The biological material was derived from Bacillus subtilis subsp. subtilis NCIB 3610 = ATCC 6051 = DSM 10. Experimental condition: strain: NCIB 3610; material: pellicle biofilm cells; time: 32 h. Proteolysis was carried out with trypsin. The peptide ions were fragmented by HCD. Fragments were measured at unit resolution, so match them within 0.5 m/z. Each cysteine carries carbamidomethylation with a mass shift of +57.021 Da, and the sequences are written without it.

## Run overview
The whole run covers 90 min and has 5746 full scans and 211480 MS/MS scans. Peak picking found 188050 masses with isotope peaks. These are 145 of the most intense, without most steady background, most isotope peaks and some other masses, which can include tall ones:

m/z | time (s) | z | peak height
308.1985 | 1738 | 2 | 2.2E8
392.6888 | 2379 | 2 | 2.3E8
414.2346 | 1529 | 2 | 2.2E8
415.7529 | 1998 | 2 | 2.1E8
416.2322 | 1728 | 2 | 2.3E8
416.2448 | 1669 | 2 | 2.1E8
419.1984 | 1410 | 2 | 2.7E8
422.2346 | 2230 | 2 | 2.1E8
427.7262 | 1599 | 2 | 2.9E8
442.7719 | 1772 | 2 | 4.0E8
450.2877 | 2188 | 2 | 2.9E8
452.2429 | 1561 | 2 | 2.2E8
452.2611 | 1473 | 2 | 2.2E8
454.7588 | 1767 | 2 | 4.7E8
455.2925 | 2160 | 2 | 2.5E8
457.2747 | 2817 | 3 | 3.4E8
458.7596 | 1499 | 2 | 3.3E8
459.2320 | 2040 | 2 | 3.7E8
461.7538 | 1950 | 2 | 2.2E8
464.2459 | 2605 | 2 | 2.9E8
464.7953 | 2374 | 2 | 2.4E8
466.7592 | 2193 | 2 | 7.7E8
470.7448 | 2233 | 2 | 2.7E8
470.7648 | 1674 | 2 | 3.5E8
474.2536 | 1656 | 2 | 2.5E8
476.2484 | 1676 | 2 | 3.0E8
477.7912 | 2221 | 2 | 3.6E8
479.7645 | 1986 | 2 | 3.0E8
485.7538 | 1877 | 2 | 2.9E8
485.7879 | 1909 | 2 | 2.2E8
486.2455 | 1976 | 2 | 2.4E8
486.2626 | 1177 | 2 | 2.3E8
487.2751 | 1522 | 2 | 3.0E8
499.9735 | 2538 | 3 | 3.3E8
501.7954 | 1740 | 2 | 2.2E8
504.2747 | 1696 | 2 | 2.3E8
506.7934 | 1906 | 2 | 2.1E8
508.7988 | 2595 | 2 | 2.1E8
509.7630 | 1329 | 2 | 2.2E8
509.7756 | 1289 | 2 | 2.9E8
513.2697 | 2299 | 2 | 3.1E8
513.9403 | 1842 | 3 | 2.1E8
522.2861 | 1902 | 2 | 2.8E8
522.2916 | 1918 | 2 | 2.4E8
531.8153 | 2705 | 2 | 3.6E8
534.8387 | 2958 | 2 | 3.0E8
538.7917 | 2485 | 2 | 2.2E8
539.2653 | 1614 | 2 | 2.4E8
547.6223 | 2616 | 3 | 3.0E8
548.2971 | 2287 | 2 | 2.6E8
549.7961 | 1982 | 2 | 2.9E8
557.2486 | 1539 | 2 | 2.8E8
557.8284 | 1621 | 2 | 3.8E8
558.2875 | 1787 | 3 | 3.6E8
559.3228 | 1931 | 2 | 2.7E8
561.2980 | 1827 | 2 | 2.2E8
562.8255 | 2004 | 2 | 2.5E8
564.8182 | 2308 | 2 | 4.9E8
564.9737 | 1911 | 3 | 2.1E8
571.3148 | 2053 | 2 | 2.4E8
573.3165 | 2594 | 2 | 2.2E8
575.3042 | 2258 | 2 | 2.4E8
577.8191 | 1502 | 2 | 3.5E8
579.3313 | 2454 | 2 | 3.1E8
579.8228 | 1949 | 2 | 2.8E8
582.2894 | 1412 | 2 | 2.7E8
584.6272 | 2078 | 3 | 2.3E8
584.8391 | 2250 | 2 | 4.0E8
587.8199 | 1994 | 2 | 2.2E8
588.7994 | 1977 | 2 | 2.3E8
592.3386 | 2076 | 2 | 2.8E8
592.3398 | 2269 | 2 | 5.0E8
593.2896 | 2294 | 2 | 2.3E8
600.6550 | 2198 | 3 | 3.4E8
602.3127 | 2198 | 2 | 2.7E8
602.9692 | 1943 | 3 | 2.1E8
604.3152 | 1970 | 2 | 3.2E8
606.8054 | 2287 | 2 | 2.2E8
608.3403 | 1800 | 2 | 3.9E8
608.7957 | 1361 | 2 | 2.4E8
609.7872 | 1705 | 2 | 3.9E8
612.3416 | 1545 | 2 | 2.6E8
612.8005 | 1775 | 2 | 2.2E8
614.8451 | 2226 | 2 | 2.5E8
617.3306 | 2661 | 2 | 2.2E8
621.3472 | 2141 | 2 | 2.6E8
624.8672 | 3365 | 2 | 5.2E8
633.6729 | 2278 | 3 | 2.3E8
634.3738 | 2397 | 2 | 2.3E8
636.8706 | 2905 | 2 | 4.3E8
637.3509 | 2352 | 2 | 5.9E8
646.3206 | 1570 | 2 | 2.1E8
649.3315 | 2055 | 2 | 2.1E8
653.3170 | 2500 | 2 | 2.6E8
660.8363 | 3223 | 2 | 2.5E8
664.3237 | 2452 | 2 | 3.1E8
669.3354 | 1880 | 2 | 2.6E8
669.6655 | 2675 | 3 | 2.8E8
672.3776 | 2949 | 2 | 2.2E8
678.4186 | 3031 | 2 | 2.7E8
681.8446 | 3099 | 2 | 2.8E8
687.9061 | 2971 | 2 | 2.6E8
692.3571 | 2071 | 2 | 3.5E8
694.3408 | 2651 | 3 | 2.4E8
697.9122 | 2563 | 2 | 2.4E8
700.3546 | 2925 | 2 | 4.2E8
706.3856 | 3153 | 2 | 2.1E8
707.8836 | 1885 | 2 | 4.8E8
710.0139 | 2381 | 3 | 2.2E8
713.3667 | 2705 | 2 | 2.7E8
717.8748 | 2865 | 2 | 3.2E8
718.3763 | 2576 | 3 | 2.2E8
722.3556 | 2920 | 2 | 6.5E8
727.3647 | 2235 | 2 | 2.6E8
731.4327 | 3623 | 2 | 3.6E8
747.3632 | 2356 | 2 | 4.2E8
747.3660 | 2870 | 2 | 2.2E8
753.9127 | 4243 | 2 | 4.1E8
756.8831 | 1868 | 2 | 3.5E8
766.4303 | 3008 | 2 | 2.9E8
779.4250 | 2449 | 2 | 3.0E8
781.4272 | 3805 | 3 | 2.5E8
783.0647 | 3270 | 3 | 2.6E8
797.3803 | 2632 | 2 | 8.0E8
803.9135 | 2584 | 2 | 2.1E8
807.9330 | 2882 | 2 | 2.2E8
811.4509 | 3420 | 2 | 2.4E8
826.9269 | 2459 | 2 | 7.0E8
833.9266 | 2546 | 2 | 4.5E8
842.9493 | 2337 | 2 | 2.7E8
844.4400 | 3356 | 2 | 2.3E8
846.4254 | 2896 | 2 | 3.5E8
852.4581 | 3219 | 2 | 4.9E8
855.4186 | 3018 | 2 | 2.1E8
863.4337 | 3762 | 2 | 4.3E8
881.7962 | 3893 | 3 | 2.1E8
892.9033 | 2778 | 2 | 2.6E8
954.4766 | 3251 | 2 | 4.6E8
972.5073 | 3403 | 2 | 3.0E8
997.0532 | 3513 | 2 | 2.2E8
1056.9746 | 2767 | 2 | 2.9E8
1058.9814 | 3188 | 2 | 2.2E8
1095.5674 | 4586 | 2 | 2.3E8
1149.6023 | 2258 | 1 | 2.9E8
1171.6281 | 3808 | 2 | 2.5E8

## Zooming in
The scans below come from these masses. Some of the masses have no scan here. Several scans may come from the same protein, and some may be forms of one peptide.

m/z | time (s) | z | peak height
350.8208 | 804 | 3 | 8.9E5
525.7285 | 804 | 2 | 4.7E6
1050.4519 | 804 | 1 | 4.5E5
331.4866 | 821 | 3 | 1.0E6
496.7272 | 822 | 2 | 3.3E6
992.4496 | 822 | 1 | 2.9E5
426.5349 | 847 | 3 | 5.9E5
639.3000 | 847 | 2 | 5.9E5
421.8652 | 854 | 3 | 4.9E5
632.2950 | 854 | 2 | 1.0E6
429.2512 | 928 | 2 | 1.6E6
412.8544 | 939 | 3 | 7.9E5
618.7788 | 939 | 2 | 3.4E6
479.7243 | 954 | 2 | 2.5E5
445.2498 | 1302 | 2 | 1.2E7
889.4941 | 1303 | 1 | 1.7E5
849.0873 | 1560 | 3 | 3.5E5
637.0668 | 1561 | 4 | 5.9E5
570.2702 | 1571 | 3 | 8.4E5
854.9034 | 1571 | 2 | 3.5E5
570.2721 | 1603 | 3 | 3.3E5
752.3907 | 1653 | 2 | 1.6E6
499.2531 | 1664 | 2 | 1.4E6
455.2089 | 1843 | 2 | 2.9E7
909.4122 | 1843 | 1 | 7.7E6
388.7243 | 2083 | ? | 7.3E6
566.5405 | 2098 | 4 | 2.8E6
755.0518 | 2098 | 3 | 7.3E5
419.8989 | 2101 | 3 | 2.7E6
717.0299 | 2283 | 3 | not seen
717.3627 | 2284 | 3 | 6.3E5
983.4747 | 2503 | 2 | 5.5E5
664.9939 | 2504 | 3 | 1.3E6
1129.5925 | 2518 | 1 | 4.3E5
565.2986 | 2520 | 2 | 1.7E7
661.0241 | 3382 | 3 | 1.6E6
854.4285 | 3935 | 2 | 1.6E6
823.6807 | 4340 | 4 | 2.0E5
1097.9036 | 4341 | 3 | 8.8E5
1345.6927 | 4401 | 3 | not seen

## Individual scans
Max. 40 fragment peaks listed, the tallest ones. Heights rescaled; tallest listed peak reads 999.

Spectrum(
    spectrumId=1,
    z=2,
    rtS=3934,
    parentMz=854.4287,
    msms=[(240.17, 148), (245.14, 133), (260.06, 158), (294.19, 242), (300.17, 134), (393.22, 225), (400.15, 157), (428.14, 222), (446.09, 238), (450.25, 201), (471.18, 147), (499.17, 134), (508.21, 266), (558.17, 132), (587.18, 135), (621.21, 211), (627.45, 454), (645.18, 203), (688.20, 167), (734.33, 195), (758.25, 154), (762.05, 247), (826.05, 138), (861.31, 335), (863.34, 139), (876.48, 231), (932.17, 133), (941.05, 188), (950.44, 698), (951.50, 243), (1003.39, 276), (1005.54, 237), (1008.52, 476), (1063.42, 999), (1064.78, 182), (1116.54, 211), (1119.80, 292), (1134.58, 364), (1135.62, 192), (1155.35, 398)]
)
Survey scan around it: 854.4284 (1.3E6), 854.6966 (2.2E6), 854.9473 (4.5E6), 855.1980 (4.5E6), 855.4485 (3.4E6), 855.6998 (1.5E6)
Putative IDs:
1) SGDGEQAISELLDVFK [0.99]
From: Copper-sensing transcriptional repressor CsoR (csoR, O32222)
Peak identities:
* 1063.42 = y9
* 950.44 = y8
* 1134.58 = y10
* 508.21 = y4
* 951.50 = y8 isotope
* 294.19 = y2
* 446.09 = b5
* 393.22 = y3
* 428.14 = b5-H2O
* 1116.54 = y10-H2O
* 621.21 = y5
* 645.18 = b7
* 734.33 = y6
* 1135.62 = y10 isotope
* 260.06 = b3
* 758.25 = b8
* 863.34 = y7

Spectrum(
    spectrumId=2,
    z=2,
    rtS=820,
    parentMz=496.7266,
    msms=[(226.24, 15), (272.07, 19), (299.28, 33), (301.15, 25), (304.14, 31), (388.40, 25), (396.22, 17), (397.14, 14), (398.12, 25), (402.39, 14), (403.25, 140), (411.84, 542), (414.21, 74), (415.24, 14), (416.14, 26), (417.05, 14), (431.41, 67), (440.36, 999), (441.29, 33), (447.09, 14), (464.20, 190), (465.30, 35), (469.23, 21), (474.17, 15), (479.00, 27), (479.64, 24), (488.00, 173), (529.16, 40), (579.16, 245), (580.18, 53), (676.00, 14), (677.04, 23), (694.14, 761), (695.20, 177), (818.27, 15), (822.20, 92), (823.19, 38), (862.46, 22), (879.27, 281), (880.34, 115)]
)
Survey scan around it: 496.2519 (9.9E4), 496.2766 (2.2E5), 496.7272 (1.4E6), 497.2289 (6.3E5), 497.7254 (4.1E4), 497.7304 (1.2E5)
Putative IDs:
1) LGKDDCER [0.99]
From: Adenylate kinase (adk, P16304)
Peak identities:
* 440.36 = y7 2+
* 694.14 = y5
* 411.84 = y6 2+
* 879.27 = y7
* 579.16 = y4
* 464.20 = y3
* 695.20 = y5 isotope
* 488.00 = p-H2O 2+
* 880.34 = y7 isotope
* 822.20 = y6
* 414.21 = b4
* 580.18 = y4 isotope
* 529.16 = b5
* 823.19 = y6 isotope
* 465.30 = y3 isotope
* 299.28 = b3
* 304.14 = y2
* 396.22 = b4-H2O
* 818.27 = b7
* 415.24 = b4 isotope

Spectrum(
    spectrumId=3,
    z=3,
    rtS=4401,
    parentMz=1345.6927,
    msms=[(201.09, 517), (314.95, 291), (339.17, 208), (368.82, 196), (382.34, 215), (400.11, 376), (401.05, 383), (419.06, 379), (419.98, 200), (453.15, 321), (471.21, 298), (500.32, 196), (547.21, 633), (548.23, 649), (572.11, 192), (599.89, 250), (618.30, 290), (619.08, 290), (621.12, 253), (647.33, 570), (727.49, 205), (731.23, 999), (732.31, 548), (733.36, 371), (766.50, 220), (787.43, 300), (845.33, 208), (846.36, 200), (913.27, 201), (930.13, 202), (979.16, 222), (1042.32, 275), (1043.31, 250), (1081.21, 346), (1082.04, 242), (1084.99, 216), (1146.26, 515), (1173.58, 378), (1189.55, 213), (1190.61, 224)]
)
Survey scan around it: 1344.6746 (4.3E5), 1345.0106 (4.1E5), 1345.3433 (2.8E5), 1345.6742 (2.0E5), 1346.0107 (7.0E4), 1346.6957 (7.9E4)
Putative IDs:
1) TVAQAEALEEILEEYGKPIDYVINIEVDKDVLMER [0.90]
From: Adenylate kinase (adk, P16304)
Peak identities:
* 548.23 = y4
* 647.33 = y5
* 201.09 = b2
* 1146.26 = y29 3+
* 1173.58 = y20 2+
* 400.11 = b4
* 1081.21 = y18 2+
* 453.15 = b5-H2O
* 787.43 = y13 2+
* 471.21 = b5
* 1042.32 = b10
* 845.33 = b15 2+
* 913.27 = b9

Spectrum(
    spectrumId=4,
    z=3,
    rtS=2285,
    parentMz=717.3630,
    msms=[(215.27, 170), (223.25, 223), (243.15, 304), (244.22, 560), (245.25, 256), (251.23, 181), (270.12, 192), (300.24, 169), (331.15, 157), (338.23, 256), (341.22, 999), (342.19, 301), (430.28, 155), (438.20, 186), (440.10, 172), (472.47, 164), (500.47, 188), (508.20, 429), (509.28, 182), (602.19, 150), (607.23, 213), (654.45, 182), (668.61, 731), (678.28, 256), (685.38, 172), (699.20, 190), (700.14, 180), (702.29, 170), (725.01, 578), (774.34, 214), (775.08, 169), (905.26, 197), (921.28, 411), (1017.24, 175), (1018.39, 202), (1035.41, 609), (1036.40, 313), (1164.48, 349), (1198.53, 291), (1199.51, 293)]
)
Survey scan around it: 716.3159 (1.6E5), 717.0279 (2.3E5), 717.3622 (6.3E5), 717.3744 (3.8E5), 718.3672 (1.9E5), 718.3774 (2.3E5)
Putative IDs:
1) RICSVCGTTYHLVFNPPK selected as M+1 [0.95]
From: Adenylate kinase (adk, P16304)
Peak identities:
* 341.22 = y3
* 668.61 = b11 2+ or b17 3+
* 1035.41 = b9
* 725.01 = b12 2+
* 244.22 = y2
* 1036.40 = b9 isotope
* 1198.53 = b10
* 774.34 = b13 2+
* 905.26 = b15 2+
* 270.12 = b2
* 438.20 = y4-NH3
* 430.28 = b3
* 602.19 = y5

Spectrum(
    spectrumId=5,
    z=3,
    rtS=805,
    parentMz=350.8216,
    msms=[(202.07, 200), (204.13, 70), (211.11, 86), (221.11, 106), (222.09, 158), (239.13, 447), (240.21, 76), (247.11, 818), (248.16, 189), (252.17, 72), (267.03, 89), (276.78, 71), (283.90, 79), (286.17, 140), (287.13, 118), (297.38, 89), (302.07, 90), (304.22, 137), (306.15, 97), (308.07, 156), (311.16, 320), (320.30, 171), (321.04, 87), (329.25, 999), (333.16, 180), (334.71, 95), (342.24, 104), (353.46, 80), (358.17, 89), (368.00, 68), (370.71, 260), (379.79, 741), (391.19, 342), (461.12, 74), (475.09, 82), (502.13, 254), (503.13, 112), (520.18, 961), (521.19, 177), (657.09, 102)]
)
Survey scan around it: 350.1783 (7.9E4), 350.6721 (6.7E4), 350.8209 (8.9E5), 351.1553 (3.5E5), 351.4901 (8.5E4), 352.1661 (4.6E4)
Putative IDs:
1) EYTHESER [0.99]
From: Putative sodium/proton-dependent alanine carrier protein YrbD (yrbD, O32060)
Peak identities:
* 329.25 = y5 2+
* 520.18 = y4
* 379.79 = y6 2+
* 391.19 = y3
* 521.19 = y4 isotope
* 308.07 = y7 3+
* 286.17 = y2-H2O
* 304.22 = y2
* 657.09 = y5
* 461.12 = y7 2+

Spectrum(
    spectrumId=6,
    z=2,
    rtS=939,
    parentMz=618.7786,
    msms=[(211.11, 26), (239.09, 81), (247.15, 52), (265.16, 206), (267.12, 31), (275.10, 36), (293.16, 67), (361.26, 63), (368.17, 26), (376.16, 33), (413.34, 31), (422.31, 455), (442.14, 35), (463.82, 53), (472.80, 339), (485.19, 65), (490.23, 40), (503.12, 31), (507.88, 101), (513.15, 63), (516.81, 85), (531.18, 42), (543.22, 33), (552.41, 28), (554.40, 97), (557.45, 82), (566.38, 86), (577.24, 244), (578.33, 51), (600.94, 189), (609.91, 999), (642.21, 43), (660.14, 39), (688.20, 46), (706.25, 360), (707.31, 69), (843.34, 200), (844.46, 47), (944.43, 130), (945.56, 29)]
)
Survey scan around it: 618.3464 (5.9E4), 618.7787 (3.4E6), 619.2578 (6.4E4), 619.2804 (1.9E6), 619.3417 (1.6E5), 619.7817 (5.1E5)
Relative to scan 5, this peptide measures about 186.10 Da heavier. Shifted by that mass, divided by the ion's charge: that scan's y2 to 490.23 (y4 here), y3 to 577.24 (y5 here), y4 to 706.25 (y6 here), y5 to 843.34 (y7 here), y5 2+ to 422.31 (y7 2+ here).
Putative IDs:
1) EYTHESERVS [0.99]
From: Putative sodium/proton-dependent alanine carrier protein YrbD (yrbD, O32060)
Peak identities:
* 609.91 = p-H2O 2+
* 422.31 = y7 2+
* 706.25 = y6
* 472.80 = y8 2+
* 577.24 = y5
* 265.16 = a2
* 843.34 = y7
* 944.43 = y8
* 507.88 = b8-H2O 2+
* 554.40 = y9 2+
* 566.38 = b9 2+
* 516.81 = b8 2+
* 707.31 = y6 isotope
* 293.16 = b2
* 513.15 = b4-H2O
* 361.26 = y3
* 578.33 = y5 isotope
* 844.46 = y7 isotope
* 688.20 = y6-H2O
* 642.21 = b5-H2O
* 531.18 = b4
* 490.23 = y4
* 660.14 = b5
* 275.10 = b2-H2O
* 376.16 = b3-H2O
* 503.12 = a4
* 945.56 = y8 isotope

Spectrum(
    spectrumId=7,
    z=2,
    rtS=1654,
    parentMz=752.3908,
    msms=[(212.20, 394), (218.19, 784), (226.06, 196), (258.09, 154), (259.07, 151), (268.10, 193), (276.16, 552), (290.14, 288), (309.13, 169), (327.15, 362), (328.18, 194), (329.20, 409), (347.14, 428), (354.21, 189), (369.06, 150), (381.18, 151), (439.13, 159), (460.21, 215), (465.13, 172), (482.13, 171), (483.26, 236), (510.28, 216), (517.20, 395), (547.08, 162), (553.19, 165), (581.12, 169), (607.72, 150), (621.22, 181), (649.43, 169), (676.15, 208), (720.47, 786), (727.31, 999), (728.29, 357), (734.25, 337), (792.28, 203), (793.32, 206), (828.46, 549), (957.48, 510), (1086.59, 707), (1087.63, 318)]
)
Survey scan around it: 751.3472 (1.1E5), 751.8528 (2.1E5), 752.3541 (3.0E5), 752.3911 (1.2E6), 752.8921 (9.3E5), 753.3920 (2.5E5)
Putative IDs:
1) AAM[+15.9949]KEETPLGLEAK [0.99]
From: Adenylate kinase (adk, P16304)
Peak identities:
* 727.31 = y7
* 218.19 = y2
* 1086.59 = y10
* 828.46 = y8
* 957.48 = y9
* 347.14 = y3
* 517.20 = y5
* 728.29 = y7 isotope
* 1087.63 = y10 isotope
* 290.14 = b3
* 460.21 = y4
* 676.15 = b6
* 547.08 = b5
* 607.72 = y11 2+

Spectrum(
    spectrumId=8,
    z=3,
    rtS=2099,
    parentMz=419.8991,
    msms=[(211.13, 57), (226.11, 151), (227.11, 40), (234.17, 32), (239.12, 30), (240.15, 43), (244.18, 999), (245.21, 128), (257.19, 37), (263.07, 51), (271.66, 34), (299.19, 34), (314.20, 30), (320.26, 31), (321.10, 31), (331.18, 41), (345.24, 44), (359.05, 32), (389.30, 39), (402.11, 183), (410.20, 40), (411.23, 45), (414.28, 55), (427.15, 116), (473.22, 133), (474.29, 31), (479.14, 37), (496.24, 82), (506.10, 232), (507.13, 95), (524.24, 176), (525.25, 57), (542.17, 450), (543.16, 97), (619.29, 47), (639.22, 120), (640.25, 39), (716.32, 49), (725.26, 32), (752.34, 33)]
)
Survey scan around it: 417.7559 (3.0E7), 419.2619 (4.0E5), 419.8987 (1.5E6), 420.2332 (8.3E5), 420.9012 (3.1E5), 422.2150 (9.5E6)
Putative IDs:
1) KQGLDPIFDPK [0.99]
From: Putative sodium/proton-dependent alanine carrier protein YrbD (yrbD, O32060)
Peak identities:
* 244.18 = y2
* 542.17 = b5
* 506.10 = y4
* 524.24 = b5-H2O
* 226.11 = y2-H2O
* 473.22 = y8 2+
* 639.22 = b6
* 427.15 = b4
* 543.16 = b5 isotope
* 507.13 = y4 isotope
* 525.25 = b5-H2O isotope
* 716.32 = y6
* 619.29 = y5
* 410.20 = b4-NH3
* 640.25 = b6 isotope
* 257.19 = b2
* 271.66 = b5 2+
* 752.34 = b7
* 359.05 = y3
* 320.26 = b6 2+
* 314.20 = b3
* 239.12 = b2-H2O

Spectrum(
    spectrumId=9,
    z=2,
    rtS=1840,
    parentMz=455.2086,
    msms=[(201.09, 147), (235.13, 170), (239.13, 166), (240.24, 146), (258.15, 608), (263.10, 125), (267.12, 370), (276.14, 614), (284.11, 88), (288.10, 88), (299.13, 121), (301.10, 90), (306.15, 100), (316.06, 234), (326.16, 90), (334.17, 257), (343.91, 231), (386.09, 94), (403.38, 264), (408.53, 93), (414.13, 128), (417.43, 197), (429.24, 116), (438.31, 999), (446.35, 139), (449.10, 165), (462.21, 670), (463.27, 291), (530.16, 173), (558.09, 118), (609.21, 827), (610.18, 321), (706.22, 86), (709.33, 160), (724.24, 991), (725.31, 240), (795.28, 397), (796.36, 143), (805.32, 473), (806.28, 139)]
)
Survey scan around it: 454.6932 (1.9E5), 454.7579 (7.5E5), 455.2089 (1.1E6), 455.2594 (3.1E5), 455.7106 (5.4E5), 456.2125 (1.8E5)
Putative IDs:
1) NADFWEK [0.99]
From: Putative sodium/proton-dependent alanine carrier protein YrbD (yrbD, O32060)
Peak identities:
* 724.24 = y5
* 609.21 = y4
* 462.21 = y3
* 276.14 = y2
* 795.28 = y6
* 610.18 = y4 isotope
* 725.31 = y5 isotope
* 796.36 = y6 isotope
* 446.35 = p-H2O 2+
* 301.10 = b3
* 284.11 = b3-NH3
* 706.22 = y5-H2O

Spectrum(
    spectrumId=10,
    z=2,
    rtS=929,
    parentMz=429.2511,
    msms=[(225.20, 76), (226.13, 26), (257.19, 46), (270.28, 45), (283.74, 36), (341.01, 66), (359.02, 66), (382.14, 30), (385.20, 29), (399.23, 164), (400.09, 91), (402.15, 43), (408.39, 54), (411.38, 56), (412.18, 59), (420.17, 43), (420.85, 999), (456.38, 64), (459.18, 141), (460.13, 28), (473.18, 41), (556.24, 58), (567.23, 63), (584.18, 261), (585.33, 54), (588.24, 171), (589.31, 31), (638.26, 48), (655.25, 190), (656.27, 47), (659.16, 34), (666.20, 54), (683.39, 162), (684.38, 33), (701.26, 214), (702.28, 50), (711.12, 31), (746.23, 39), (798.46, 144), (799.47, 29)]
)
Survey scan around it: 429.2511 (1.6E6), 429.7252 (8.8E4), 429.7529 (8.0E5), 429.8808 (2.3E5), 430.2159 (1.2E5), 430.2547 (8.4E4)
Putative IDs:
1) RIEGQVR [0.99]
From: Copper-sensing transcriptional repressor CsoR (csoR, O32222)
Peak identities:
* 584.18 = b5
* 701.26 = y6
* 655.25 = a6
* 588.24 = y5
* 399.23 = b3
* 683.39 = b6
* 459.18 = y4
* 456.38 = b4
* 567.23 = b5-NH3
* 585.33 = b5 isotope
* 666.20 = b6-NH3
* 702.28 = y6 isotope
* 257.19 = y2-NH3
* 270.28 = b2
* 402.15 = y3
* 589.31 = y5 isotope
* 382.14 = b3-NH3
* 385.20 = y3-NH3
* 460.13 = y4 isotope

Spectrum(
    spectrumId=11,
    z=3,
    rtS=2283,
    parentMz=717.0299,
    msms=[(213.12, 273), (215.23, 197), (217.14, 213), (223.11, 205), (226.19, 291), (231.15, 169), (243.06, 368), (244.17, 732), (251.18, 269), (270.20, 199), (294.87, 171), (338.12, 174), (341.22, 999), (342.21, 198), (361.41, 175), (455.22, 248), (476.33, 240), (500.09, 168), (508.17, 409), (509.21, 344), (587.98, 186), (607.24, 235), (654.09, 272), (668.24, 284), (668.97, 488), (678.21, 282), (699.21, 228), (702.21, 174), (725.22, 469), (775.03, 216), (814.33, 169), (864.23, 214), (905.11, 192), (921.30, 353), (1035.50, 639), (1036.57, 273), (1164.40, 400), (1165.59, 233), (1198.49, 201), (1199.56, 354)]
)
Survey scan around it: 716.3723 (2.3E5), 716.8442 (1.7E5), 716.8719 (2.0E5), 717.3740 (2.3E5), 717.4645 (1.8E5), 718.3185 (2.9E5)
Putative IDs:
1) RICSVCGTTYHLVFNPPK [0.99]
From: Adenylate kinase (adk, P16304)
Peak identities:
* 341.22 = y3
* 244.17 = y2
* 1035.50 = b9
* 725.22 = b12 2+
* 226.19 = y2-H2O
* 668.24 = b11 2+
* 1036.57 = b9 isotope
* 455.22 = y4
* 476.33 = y8 2+
* 1198.49 = b10
* 270.20 = b2
* 905.11 = b15 2+
* 814.33 = y7
* 500.09 = b4-NH3

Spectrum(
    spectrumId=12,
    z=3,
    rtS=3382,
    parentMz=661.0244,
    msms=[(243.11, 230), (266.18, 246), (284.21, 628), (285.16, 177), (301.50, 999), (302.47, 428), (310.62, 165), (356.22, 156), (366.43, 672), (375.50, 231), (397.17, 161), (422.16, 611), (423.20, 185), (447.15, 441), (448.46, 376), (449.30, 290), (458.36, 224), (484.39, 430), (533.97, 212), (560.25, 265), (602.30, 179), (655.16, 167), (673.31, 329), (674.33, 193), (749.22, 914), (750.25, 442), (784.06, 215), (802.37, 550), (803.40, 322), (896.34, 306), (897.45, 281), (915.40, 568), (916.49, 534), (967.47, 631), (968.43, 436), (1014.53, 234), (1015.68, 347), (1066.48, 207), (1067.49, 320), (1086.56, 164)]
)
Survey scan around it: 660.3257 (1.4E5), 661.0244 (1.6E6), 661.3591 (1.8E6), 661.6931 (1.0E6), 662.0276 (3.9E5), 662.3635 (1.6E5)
Putative IDs:
1) HGLNPTEFAVLELLYHK [0.99]
From: HTH-type transcriptional regulator MhqR (mhqR, O31672)
Peak identities:
* 749.22 = b7
* 967.47 = b9
* 284.21 = y2
* 422.16 = b4
* 915.40 = y7
* 802.37 = y6
* 750.25 = b7 isotope
* 447.15 = y3
* 968.43 = b9 isotope
* 484.39 = b9 2+
* 448.46 = b8 2+
* 673.31 = y5
* 803.40 = y6 isotope
* 896.34 = b8
* 560.25 = y4
* 266.18 = y2-H2O
* 1014.53 = y8
* 375.50 = b7 2+
* 458.36 = y7 2+
* 533.97 = b10 2+
* 1066.48 = b10
* 423.20 = b4 isotope
* 602.30 = b6-H2O
* 310.62 = b6 2+

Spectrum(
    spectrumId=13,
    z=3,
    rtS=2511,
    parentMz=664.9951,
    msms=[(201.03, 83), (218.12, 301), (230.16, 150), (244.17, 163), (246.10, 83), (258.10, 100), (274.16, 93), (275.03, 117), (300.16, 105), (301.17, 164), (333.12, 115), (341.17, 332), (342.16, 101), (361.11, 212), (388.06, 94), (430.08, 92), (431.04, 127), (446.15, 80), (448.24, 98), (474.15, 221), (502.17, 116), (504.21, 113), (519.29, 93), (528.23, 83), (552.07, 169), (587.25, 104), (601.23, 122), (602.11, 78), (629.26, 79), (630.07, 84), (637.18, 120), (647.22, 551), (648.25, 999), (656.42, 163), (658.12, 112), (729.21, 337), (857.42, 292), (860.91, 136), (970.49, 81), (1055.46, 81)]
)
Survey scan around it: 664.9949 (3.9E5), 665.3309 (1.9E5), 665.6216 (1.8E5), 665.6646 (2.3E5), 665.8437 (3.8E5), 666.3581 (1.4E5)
Against scan 11, the neutral mass is about 156.10 Da lighter. The peaks in common include scan 11's y2 and y3. Moved by the same mass, divided by the ion's charge: scan 11's b12 2+ to 647.22 (b11 2+ here).
Putative IDs:
1) ICSVCGTTYHLVFNPPK [0.90]
From: Adenylate kinase (adk, P16304)
Peak identities:
* 647.22 = b11 2+
* 341.17 = y3
* 361.11 = b3
* 244.17 = y2
* 860.91 = y15 2+
* 333.12 = a3
* 274.16 = b2
* 246.10 = a2

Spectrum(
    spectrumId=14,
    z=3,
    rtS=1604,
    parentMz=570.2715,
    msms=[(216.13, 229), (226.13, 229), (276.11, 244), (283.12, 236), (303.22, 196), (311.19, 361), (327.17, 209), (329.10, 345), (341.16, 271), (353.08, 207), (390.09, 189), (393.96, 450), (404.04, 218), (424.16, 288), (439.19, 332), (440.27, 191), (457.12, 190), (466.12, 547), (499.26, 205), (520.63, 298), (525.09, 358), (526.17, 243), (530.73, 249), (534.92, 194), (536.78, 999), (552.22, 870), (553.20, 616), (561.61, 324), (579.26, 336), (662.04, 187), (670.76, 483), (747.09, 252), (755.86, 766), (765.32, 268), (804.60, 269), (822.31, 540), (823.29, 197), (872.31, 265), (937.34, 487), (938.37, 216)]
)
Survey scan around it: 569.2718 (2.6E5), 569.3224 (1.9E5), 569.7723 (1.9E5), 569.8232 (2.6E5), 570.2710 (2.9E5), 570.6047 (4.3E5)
Putative IDs:
1) TPGICDKDGGELYQR [0.99]
From: Adenylate kinase (adk, P16304)
Peak identities:
* 536.78 = y14 3+
* 755.86 = y13 2+
* 466.12 = y3
* 822.31 = y7
* 937.34 = y8
* 670.76 = y11 2+
* 579.26 = y4
* 341.16 = a4
* 804.60 = y14 2+
* 765.32 = y6
* 938.37 = y8 isotope
* 823.29 = y7 isotope
* 303.22 = y2

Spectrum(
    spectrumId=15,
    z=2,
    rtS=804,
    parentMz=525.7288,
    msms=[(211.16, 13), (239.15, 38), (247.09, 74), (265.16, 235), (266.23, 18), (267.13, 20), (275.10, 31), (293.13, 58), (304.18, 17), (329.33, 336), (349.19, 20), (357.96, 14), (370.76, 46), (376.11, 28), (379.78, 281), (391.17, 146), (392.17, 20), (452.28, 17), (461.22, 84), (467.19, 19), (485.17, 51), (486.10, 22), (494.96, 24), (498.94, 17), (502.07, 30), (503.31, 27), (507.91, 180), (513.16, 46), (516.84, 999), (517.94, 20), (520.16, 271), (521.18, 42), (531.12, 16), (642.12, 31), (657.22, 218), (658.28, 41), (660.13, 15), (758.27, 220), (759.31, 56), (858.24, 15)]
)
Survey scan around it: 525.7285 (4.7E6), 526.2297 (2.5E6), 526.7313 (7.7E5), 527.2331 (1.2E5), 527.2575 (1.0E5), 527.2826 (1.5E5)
The same neutral mass as scan 5, at another charge and at about the same time. Shared peaks include scan 5's y3, y4, y5, y5 2+, y6 2+ and y7 2+.
Putative IDs:
1) EYTHESER [0.99]
From: Putative sodium/proton-dependent alanine carrier protein YrbD (yrbD, O32060)
Peak identities:
* 516.84 = p-H2O 2+
* 329.33 = y5 2+
* 379.78 = y6 2+
* 520.16 = y4
* 265.16 = a2
* 758.27 = y6
* 657.22 = y5
* 391.17 = y3
* 461.22 = y7 2+
* 293.13 = b2
* 759.31 = y6 isotope
* 513.16 = b4-H2O
* 521.18 = y4 isotope
* 658.28 = y5 isotope
* 275.10 = b2-H2O
* 642.12 = b5-H2O
* 502.07 = y4-H2O
* 376.11 = b3-H2O
* 392.17 = y3 isotope
* 531.12 = b4
* 858.24 = b7-H2O

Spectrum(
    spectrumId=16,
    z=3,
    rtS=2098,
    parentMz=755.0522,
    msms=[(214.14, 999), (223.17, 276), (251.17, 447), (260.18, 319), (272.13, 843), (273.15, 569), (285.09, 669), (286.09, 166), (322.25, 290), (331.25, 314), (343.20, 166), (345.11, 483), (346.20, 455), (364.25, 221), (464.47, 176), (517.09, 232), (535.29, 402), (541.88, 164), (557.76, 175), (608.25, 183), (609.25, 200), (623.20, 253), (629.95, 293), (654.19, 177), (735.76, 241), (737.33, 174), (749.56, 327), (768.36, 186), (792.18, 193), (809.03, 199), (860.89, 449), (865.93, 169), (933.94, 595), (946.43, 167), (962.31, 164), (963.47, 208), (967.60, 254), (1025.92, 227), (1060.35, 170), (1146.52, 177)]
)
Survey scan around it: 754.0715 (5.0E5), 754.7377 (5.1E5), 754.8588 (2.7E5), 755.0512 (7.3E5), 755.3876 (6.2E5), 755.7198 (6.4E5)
Putative IDs:
1) NVALHLLEDHAHHCVADAIK [0.90]
From: Copper-sensing transcriptional repressor CsoR (csoR, O32222)
Peak identities:
* 214.14 = b2
* 285.09 = b3
* 933.94 = y16 2+
* 535.29 = b5
* 260.18 = y2
* 331.25 = y3
* 629.95 = y11 2+
* 1025.92 = y18 2+

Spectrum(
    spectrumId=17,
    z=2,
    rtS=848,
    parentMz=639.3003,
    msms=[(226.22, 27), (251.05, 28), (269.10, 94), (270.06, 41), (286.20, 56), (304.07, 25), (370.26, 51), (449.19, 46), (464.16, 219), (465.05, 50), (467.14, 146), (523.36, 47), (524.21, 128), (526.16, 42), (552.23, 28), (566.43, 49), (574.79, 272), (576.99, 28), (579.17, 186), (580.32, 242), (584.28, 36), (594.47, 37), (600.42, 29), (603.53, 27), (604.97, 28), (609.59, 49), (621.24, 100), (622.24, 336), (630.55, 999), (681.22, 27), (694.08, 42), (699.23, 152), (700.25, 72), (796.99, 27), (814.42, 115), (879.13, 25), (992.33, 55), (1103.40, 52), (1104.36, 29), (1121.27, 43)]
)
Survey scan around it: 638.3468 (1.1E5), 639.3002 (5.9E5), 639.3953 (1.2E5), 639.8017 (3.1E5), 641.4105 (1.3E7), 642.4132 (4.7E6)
Compared with scan 2, the neutral mass is about 285.15 Da heavier. Recurring here: scan 2's y2, y3, y4 and y5. Shifted by that mass: that scan's b3 to 584.28 (b5 here), b4 to 699.23 (b6 here), b5 to 814.42 (b7 here), b7 to 1103.40 (b9 here).
Putative IDs:
1) ERLGKDDCER [0.99]
From: Adenylate kinase (adk, P16304)
Peak identities:
* 630.55 = p-H2O 2+
* 574.79 = y9 2+
* 464.16 = y3
* 579.17 = y4
* 699.23 = b6
* 814.42 = b7
* 269.10 = b2-NH3
* 700.25 = b6 isotope
* 992.33 = y8
* 1103.40 = b9
* 465.05 = y3 isotope
* 694.08 = y5
* 584.28 = b5
* 1104.36 = b9 isotope
* 681.22 = b6-H2O
* 304.07 = y2

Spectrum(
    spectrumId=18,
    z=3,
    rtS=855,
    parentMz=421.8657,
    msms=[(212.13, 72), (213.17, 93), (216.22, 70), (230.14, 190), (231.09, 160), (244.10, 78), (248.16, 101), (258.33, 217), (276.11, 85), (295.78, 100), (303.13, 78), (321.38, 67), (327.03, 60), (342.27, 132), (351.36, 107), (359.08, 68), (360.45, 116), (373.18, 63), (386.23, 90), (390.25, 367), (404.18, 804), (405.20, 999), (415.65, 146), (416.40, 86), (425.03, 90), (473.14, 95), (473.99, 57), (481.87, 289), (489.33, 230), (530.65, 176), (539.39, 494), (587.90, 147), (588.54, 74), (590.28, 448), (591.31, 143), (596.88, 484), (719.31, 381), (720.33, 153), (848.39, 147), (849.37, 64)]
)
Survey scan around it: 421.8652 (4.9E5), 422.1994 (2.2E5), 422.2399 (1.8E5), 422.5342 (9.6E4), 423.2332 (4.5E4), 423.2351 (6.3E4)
Putative IDs:
1) ADDNEETVSKR [0.99]
From: Adenylate kinase (adk, P16304)
Peak identities:
* 539.39 = y9 2+
* 596.88 = y10 2+
* 590.28 = y5
* 719.31 = y6
* 390.25 = y3
* 481.87 = y8 2+
* 489.33 = y4
* 720.33 = y6 isotope
* 587.90 = y10-H2O 2+
* 848.39 = y7
* 591.31 = y5 isotope
* 360.45 = y6 2+
* 351.36 = y6-H2O 2+
* 295.78 = y5 2+
* 425.03 = y7 2+
* 303.13 = y2
* 849.37 = y7 isotope
* 373.18 = y3-NH3

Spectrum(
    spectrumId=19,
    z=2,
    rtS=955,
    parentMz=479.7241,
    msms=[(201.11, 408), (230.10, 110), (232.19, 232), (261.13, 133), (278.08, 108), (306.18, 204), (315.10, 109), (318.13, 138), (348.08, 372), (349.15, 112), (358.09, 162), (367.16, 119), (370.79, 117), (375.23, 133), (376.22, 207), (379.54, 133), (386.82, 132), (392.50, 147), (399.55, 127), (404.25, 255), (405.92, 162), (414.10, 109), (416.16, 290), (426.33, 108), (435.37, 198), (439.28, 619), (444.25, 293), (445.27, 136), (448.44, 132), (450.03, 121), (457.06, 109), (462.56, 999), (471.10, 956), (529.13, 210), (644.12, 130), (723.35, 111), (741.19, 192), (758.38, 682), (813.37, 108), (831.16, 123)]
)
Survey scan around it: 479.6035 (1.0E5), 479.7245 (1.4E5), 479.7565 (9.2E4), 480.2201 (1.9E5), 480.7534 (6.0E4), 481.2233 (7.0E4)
Putative IDs:
1) SINDHMNK [0.98]
From: HTH-type transcriptional regulator MhqR (mhqR, O31672)
Peak identities:
* 471.10 = p-H2O 2+
* 758.38 = y6
* 201.11 = b2
* 529.13 = y4
* 261.13 = y2
* 375.23 = y3-NH3
* 644.12 = y5
* 315.10 = b3

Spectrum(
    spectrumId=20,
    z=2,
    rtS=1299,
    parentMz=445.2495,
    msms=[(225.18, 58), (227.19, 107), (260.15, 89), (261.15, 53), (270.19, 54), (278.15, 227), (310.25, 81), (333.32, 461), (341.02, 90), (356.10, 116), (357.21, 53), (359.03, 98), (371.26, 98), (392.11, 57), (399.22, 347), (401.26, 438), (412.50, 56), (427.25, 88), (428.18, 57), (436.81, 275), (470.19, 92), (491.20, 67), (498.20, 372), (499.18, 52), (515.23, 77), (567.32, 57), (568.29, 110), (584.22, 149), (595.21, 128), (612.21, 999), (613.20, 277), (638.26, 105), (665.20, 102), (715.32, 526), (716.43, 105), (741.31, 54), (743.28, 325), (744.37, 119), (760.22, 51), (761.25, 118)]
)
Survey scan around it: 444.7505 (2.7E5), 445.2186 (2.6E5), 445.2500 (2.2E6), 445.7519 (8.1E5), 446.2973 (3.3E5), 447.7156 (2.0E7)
Putative IDs:
1) RLEVNMK [0.99]
From: Adenylate kinase (adk, P16304)
Peak identities:
* 612.21 = b5
* 498.20 = b4
* 399.22 = b3
* 743.28 = b6
* 613.20 = b5 isotope
* 278.15 = y2
* 595.21 = b5-NH3
* 744.37 = b6 isotope
* 371.26 = a3
* 260.15 = y2-H2O
* 491.20 = y4
* 392.11 = y3
* 270.19 = b2
* 499.18 = b4 isotope

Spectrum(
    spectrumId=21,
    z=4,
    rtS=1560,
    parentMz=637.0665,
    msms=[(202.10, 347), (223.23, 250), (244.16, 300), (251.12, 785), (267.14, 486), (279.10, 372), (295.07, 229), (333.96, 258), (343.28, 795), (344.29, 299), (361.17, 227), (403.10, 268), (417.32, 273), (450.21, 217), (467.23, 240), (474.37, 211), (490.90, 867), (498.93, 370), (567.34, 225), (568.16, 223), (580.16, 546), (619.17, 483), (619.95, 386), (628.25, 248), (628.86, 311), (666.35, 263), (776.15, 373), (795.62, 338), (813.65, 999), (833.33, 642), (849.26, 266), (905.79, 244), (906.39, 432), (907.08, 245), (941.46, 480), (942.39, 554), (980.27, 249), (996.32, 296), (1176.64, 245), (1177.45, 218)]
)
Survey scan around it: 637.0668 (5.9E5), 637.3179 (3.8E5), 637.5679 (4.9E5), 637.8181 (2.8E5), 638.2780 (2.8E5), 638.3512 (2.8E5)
Putative IDs:
1) GIYSNEAGQGTGPHPAAAAEVSHPVK [0.90]
From: Putative sodium/proton-dependent alanine carrier protein YrbD (yrbD, O32060)
Peak identities:
* 813.65 = y17 2+
* 343.28 = y3
* 941.46 = y20 2+
* 906.39 = y19 2+
* 795.62 = y7
* 403.10 = b4-H2O
* 666.35 = y6
* 333.96 = y6 2+ or b3
* 628.25 = y20 3+
* 1176.64 = y12
* 567.34 = y5
* 1177.45 = y12 isotope

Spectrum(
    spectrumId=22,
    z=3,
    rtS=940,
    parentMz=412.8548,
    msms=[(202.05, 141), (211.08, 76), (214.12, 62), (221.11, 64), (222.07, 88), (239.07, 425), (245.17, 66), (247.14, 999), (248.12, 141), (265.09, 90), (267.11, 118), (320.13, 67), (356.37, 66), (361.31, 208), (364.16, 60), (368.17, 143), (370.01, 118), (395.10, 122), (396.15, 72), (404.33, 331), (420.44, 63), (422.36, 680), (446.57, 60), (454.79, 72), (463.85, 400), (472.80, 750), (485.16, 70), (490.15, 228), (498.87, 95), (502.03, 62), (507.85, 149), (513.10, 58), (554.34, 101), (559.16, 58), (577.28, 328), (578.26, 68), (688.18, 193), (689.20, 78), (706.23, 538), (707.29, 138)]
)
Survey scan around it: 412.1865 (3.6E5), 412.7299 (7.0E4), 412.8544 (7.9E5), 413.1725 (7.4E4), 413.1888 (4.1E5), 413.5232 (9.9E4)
The same neutral mass as scan 6, in a different charge state and at about the same time. Recurring here: scan 6's y3, y4, y5, y6, y7 2+, y8 2+ and y9 2+.
Putative IDs:
1) EYTHESERVS [0.99]
From: Putative sodium/proton-dependent alanine carrier protein YrbD (yrbD, O32060)
Peak identities:
* 472.80 = y8 2+
* 422.36 = y7 2+
* 706.23 = y6
* 577.28 = y5
* 490.15 = y4
* 361.31 = y3
* 507.85 = b8-H2O 2+
* 707.29 = y6 isotope
* 370.01 = y9 3+
* 554.34 = y9 2+
* 265.09 = a2
* 578.26 = y5 isotope
* 513.10 = b4-H2O

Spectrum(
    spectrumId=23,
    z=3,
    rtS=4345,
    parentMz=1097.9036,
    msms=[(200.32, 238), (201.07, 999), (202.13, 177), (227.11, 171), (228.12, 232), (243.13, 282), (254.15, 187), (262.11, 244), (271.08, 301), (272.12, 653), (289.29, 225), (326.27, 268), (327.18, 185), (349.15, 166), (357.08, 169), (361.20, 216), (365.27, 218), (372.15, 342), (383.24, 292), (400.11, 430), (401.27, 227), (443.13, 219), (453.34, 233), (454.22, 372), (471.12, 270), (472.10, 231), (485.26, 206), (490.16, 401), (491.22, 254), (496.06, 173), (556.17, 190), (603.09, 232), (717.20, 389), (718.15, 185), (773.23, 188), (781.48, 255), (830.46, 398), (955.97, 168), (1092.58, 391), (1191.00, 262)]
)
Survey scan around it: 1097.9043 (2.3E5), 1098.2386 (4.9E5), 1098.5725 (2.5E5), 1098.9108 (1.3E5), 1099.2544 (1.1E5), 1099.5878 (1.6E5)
Compared with scan 3, the neutral mass is about 743.37 Da lighter. Shared peaks include scan 3's b2, b4 and b5.
Putative IDs:
1) TVAQAEALEEILEEYGKPIDYVINIEVDK [0.90]
From: Adenylate kinase (adk, P16304)
Peak identities:
* 201.07 = b2
* 272.12 = b3
* 400.11 = b4
* 490.16 = y4
* 830.46 = y7
* 1092.58 = y9
* 717.20 = y6
* 454.22 = b5-NH3
* 372.15 = a4
* 471.12 = b5
* 262.11 = y2
* 361.20 = y3
* 254.15 = b3-H2O
* 718.15 = y6 isotope

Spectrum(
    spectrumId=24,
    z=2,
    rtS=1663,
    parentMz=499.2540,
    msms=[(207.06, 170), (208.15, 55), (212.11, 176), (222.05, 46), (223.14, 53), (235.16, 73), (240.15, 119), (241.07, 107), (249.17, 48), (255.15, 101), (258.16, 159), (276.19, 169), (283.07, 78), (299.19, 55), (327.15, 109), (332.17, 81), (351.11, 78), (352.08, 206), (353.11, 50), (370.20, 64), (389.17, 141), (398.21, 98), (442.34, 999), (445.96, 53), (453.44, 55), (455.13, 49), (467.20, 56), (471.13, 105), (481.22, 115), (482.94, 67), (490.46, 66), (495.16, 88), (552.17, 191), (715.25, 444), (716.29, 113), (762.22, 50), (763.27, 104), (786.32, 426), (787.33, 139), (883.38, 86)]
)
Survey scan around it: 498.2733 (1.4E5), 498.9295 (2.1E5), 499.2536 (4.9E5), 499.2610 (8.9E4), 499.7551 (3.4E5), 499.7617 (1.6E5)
Putative IDs:
1) GGPAYYIEK [0.99]
From: Putative sodium/proton-dependent alanine carrier protein YrbD (yrbD, O32060)
Peak identities:
* 442.34 = y7 2+
* 715.25 = y5
* 786.32 = y6
* 552.17 = y4
* 212.11 = b3
* 276.19 = y2
* 258.16 = y2-H2O
* 389.17 = y3
* 787.33 = y6 isotope
* 716.29 = y5 isotope
* 471.13 = y8 2+
* 883.38 = y7
* 283.07 = b4

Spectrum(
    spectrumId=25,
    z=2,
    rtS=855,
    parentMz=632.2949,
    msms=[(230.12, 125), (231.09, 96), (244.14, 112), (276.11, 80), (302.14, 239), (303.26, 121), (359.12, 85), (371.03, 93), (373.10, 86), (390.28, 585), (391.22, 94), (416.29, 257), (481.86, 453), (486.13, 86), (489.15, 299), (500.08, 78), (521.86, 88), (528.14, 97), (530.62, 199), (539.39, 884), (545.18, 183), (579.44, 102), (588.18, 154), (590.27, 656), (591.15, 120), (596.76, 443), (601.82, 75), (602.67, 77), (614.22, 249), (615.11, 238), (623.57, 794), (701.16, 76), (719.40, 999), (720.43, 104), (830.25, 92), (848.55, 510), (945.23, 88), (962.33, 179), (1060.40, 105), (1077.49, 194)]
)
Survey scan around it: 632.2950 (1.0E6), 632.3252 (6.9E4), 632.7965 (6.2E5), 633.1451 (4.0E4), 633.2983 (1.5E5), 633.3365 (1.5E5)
The same neutral mass as scan 18, in a different charge state and at about the same time. The peaks in common include that scan's y3, y4, y5, y6, y7, y8 2+, y9 2+ and y10 2+.
Putative IDs:
1) ADDNEETVSKR [0.99]
From: Adenylate kinase (adk, P16304)
Peak identities:
* 719.40 = y6
* 539.39 = y9 2+
* 623.57 = p-H2O 2+
* 590.27 = y5
* 390.28 = y3
* 848.55 = y7
* 481.86 = y8 2+
* 596.76 = y10 2+
* 489.15 = y4
* 416.29 = b4
* 302.14 = b3
* 1077.49 = y9
* 545.18 = b5
* 962.33 = y8
* 591.15 = y5 isotope
* 1060.40 = y9-NH3
* 720.43 = y6 isotope
* 528.14 = b5-NH3
* 391.22 = y3 isotope
* 701.16 = y6-H2O

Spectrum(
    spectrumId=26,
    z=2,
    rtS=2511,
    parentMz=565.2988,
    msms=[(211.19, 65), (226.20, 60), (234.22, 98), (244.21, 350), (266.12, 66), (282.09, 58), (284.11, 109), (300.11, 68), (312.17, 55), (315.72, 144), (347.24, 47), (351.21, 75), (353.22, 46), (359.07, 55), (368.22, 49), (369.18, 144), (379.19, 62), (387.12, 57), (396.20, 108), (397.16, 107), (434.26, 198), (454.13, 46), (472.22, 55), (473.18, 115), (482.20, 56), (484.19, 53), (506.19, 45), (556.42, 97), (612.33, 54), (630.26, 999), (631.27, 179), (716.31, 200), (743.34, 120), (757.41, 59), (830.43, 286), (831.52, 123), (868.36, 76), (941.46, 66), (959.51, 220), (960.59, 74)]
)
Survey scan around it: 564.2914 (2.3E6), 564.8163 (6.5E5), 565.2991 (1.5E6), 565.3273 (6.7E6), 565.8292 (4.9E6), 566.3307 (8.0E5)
Against scan 8, this peptide measures about 128.09 Da lighter. Recurring here: that scan's y2, y4, y6 and y8 2+.
Putative IDs:
1) QGLDPIFDPK [0.99]
From: Putative sodium/proton-dependent alanine carrier protein YrbD (yrbD, O32060)
Peak identities:
* 244.21 = y2
* 716.31 = y6
* 473.18 = y8 2+
* 396.20 = b4-H2O
* 556.42 = p-H2O 2+
* 868.36 = b8-H2O
* 226.20 = y2-H2O
* 282.09 = b3-NH3
* 506.19 = y4

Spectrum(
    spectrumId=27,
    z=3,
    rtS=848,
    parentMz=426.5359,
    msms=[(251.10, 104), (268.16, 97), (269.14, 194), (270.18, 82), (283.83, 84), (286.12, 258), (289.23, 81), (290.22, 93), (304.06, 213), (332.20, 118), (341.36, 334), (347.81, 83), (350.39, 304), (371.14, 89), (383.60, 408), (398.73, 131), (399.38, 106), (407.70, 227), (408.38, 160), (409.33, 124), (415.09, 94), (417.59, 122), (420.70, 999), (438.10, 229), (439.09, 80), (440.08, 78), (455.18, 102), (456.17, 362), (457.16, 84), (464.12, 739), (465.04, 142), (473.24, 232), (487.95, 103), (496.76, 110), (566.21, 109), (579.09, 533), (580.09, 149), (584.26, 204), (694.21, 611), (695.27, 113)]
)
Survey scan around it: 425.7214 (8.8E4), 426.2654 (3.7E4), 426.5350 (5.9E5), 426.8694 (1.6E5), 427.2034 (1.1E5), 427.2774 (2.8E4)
Same neutral mass as scan 17, at another charge and at about the same time. The peaks in common include that scan's b5, y2, y3, y4 and y5.
Putative IDs:
1) ERLGKDDCER [0.99]
From: Adenylate kinase (adk, P16304)
Peak identities:
* 420.70 = p-H2O 3+
* 464.12 = y3
* 694.21 = y5
* 579.09 = y4
* 383.60 = y9 3+
* 456.17 = b4
* 341.36 = b6-H2O 2+
* 350.39 = b6 2+
* 286.12 = b2
* 407.70 = b7 2+
* 304.06 = y2
* 584.26 = b5
* 580.09 = y4 isotope
* 465.04 = y3 isotope
* 695.27 = y5 isotope
* 496.76 = y8 2+
* 290.22 = y4 2+
* 371.14 = a3
* 457.16 = b4 isotope
* 347.81 = y5 2+

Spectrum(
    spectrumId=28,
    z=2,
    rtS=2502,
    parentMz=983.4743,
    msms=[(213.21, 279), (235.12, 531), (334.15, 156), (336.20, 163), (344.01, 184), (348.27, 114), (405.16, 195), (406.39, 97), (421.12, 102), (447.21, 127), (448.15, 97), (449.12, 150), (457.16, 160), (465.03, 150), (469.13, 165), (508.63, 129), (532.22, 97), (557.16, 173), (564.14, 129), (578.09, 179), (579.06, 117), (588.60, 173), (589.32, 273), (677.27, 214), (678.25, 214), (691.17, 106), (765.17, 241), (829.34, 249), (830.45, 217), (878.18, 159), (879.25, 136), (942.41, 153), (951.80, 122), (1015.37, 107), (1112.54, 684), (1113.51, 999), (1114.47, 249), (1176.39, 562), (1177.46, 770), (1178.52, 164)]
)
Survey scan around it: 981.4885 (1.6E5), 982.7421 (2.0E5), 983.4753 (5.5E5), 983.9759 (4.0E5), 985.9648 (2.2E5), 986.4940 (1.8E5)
Putative IDs:
1) IVEDYGIPHISTGDM[+15.9949]FR [0.90]
From: Adenylate kinase (adk, P16304)
Peak identities:
* 1176.39 = y10
* 213.21 = b2
* 829.34 = y7
* 677.27 = b6
* 469.13 = y3
* 457.16 = b4
* 942.41 = y8

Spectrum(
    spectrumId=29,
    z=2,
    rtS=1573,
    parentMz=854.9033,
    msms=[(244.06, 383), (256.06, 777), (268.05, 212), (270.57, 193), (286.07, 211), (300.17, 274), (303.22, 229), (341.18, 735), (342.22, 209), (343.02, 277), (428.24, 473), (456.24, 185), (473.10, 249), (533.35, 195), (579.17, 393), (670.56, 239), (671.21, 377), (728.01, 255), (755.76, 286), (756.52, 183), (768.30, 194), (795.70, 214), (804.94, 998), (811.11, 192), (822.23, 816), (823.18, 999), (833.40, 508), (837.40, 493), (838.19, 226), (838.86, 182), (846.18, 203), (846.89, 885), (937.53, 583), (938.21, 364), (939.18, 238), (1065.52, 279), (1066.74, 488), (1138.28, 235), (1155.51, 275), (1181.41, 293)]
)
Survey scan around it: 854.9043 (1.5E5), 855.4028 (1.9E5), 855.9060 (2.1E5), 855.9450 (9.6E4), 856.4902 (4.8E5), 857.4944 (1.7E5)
Same neutral mass as scan 14, at another charge. The peaks in common include scan 14's y2, y4, y7, y8, y11 2+ and y13 2+.
Putative IDs:
1) TPGICDKDGGELYQR [0.99]
From: Adenylate kinase (adk, P16304)
Peak identities:
* 822.23 = y7
* 256.06 = b3
* 341.18 = a4
* 937.53 = y8
* 579.17 = y4
* 671.21 = y11 2+
* 755.76 = y13 2+
* 1065.52 = y9
* 303.22 = y2
* 286.07 = y2-NH3
* 846.18 = p-H2O 2+
* 533.35 = y9 2+

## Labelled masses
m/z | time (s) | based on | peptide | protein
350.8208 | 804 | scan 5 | EYTHESER | yrbD
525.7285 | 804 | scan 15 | EYTHESER | yrbD
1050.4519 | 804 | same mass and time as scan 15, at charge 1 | EYTHESER | yrbD
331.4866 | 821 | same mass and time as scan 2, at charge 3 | LGKDDCER | adk
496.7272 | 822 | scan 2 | LGKDDCER | adk
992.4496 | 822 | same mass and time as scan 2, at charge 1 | LGKDDCER | adk
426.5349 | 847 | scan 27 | ERLGKDDCER | adk
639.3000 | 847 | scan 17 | ERLGKDDCER | adk
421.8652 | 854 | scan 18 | ADDNEETVSKR | adk
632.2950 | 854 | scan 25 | ADDNEETVSKR | adk
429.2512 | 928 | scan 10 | RIEGQVR | csoR
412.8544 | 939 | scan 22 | EYTHESERVS | yrbD
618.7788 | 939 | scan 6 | EYTHESERVS | yrbD
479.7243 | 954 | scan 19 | SINDHMNK | mhqR
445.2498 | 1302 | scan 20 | RLEVNMK | adk
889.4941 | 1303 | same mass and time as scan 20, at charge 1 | RLEVNMK | adk
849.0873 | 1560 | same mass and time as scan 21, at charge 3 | GIYSNEAGQGTGPHPAAAAEVSHPVK | yrbD
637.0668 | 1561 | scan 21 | GIYSNEAGQGTGPHPAAAAEVSHPVK | yrbD
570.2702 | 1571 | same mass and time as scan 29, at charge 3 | TPGICDKDGGELYQR | adk
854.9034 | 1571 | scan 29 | TPGICDKDGGELYQR | adk
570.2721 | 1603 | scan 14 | TPGICDKDGGELYQR | adk
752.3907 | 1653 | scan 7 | AAM[+15.9949]KEETPLGLEAK | adk
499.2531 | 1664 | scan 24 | GGPAYYIEK | yrbD
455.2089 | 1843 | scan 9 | NADFWEK | yrbD
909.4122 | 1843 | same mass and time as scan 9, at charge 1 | NADFWEK | yrbD
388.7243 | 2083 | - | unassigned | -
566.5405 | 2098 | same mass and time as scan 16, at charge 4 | NVALHLLEDHAHHCVADAIK | csoR
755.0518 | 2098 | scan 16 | NVALHLLEDHAHHCVADAIK | csoR
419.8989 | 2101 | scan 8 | KQGLDPIFDPK | yrbD
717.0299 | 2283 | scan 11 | RICSVCGTTYHLVFNPPK | adk
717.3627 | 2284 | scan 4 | RICSVCGTTYHLVFNPPK selected as M+1 | adk
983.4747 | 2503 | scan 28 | IVEDYGIPHISTGDM[+15.9949]FR | adk
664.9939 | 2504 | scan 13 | ICSVCGTTYHLVFNPPK | adk
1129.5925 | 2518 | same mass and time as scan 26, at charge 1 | QGLDPIFDPK | yrbD
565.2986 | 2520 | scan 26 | QGLDPIFDPK | yrbD
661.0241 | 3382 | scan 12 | HGLNPTEFAVLELLYHK | mhqR
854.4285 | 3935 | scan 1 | SGDGEQAISELLDVFK | csoR
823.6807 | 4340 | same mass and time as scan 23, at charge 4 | TVAQAEALEEILEEYGKPIDYVINIEVDK | adk
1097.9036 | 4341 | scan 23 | TVAQAEALEEILEEYGKPIDYVINIEVDK | adk
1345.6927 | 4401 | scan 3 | TVAQAEALEEILEEYGKPIDYVINIEVDKDVLMER | adk

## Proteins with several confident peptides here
- Scans 1, 10 and 16: 3 peptides of Copper-sensing transcriptional repressor CsoR (csoR, O32222). These scans cover residues 27-33 and 61-96 of its 101 residues.
- Scans 2, 3, 4, 7, 11, 13, 14, 17, 18, 20, 23, 25, 27, 28 and 29: 11 peptides of Adenylate kinase (adk, P16304). These scans cover residues 20-50, 70-79, 89-123 and 128-177 of its 217 residues.
- Scans 5, 6, 8, 9, 15, 21, 22, 24 and 26: 7 peptides of Putative sodium/proton-dependent alanine carrier protein YrbD (yrbD, O32060). These scans cover residues 125-133, 261-286, 452-462 and 468-484 of its 484 residues.
- Scans 12 and 19: 2 peptides of HTH-type transcriptional regulator MhqR (mhqR, O31672). These scans cover residues 18-25 and 30-46 of its 145 residues.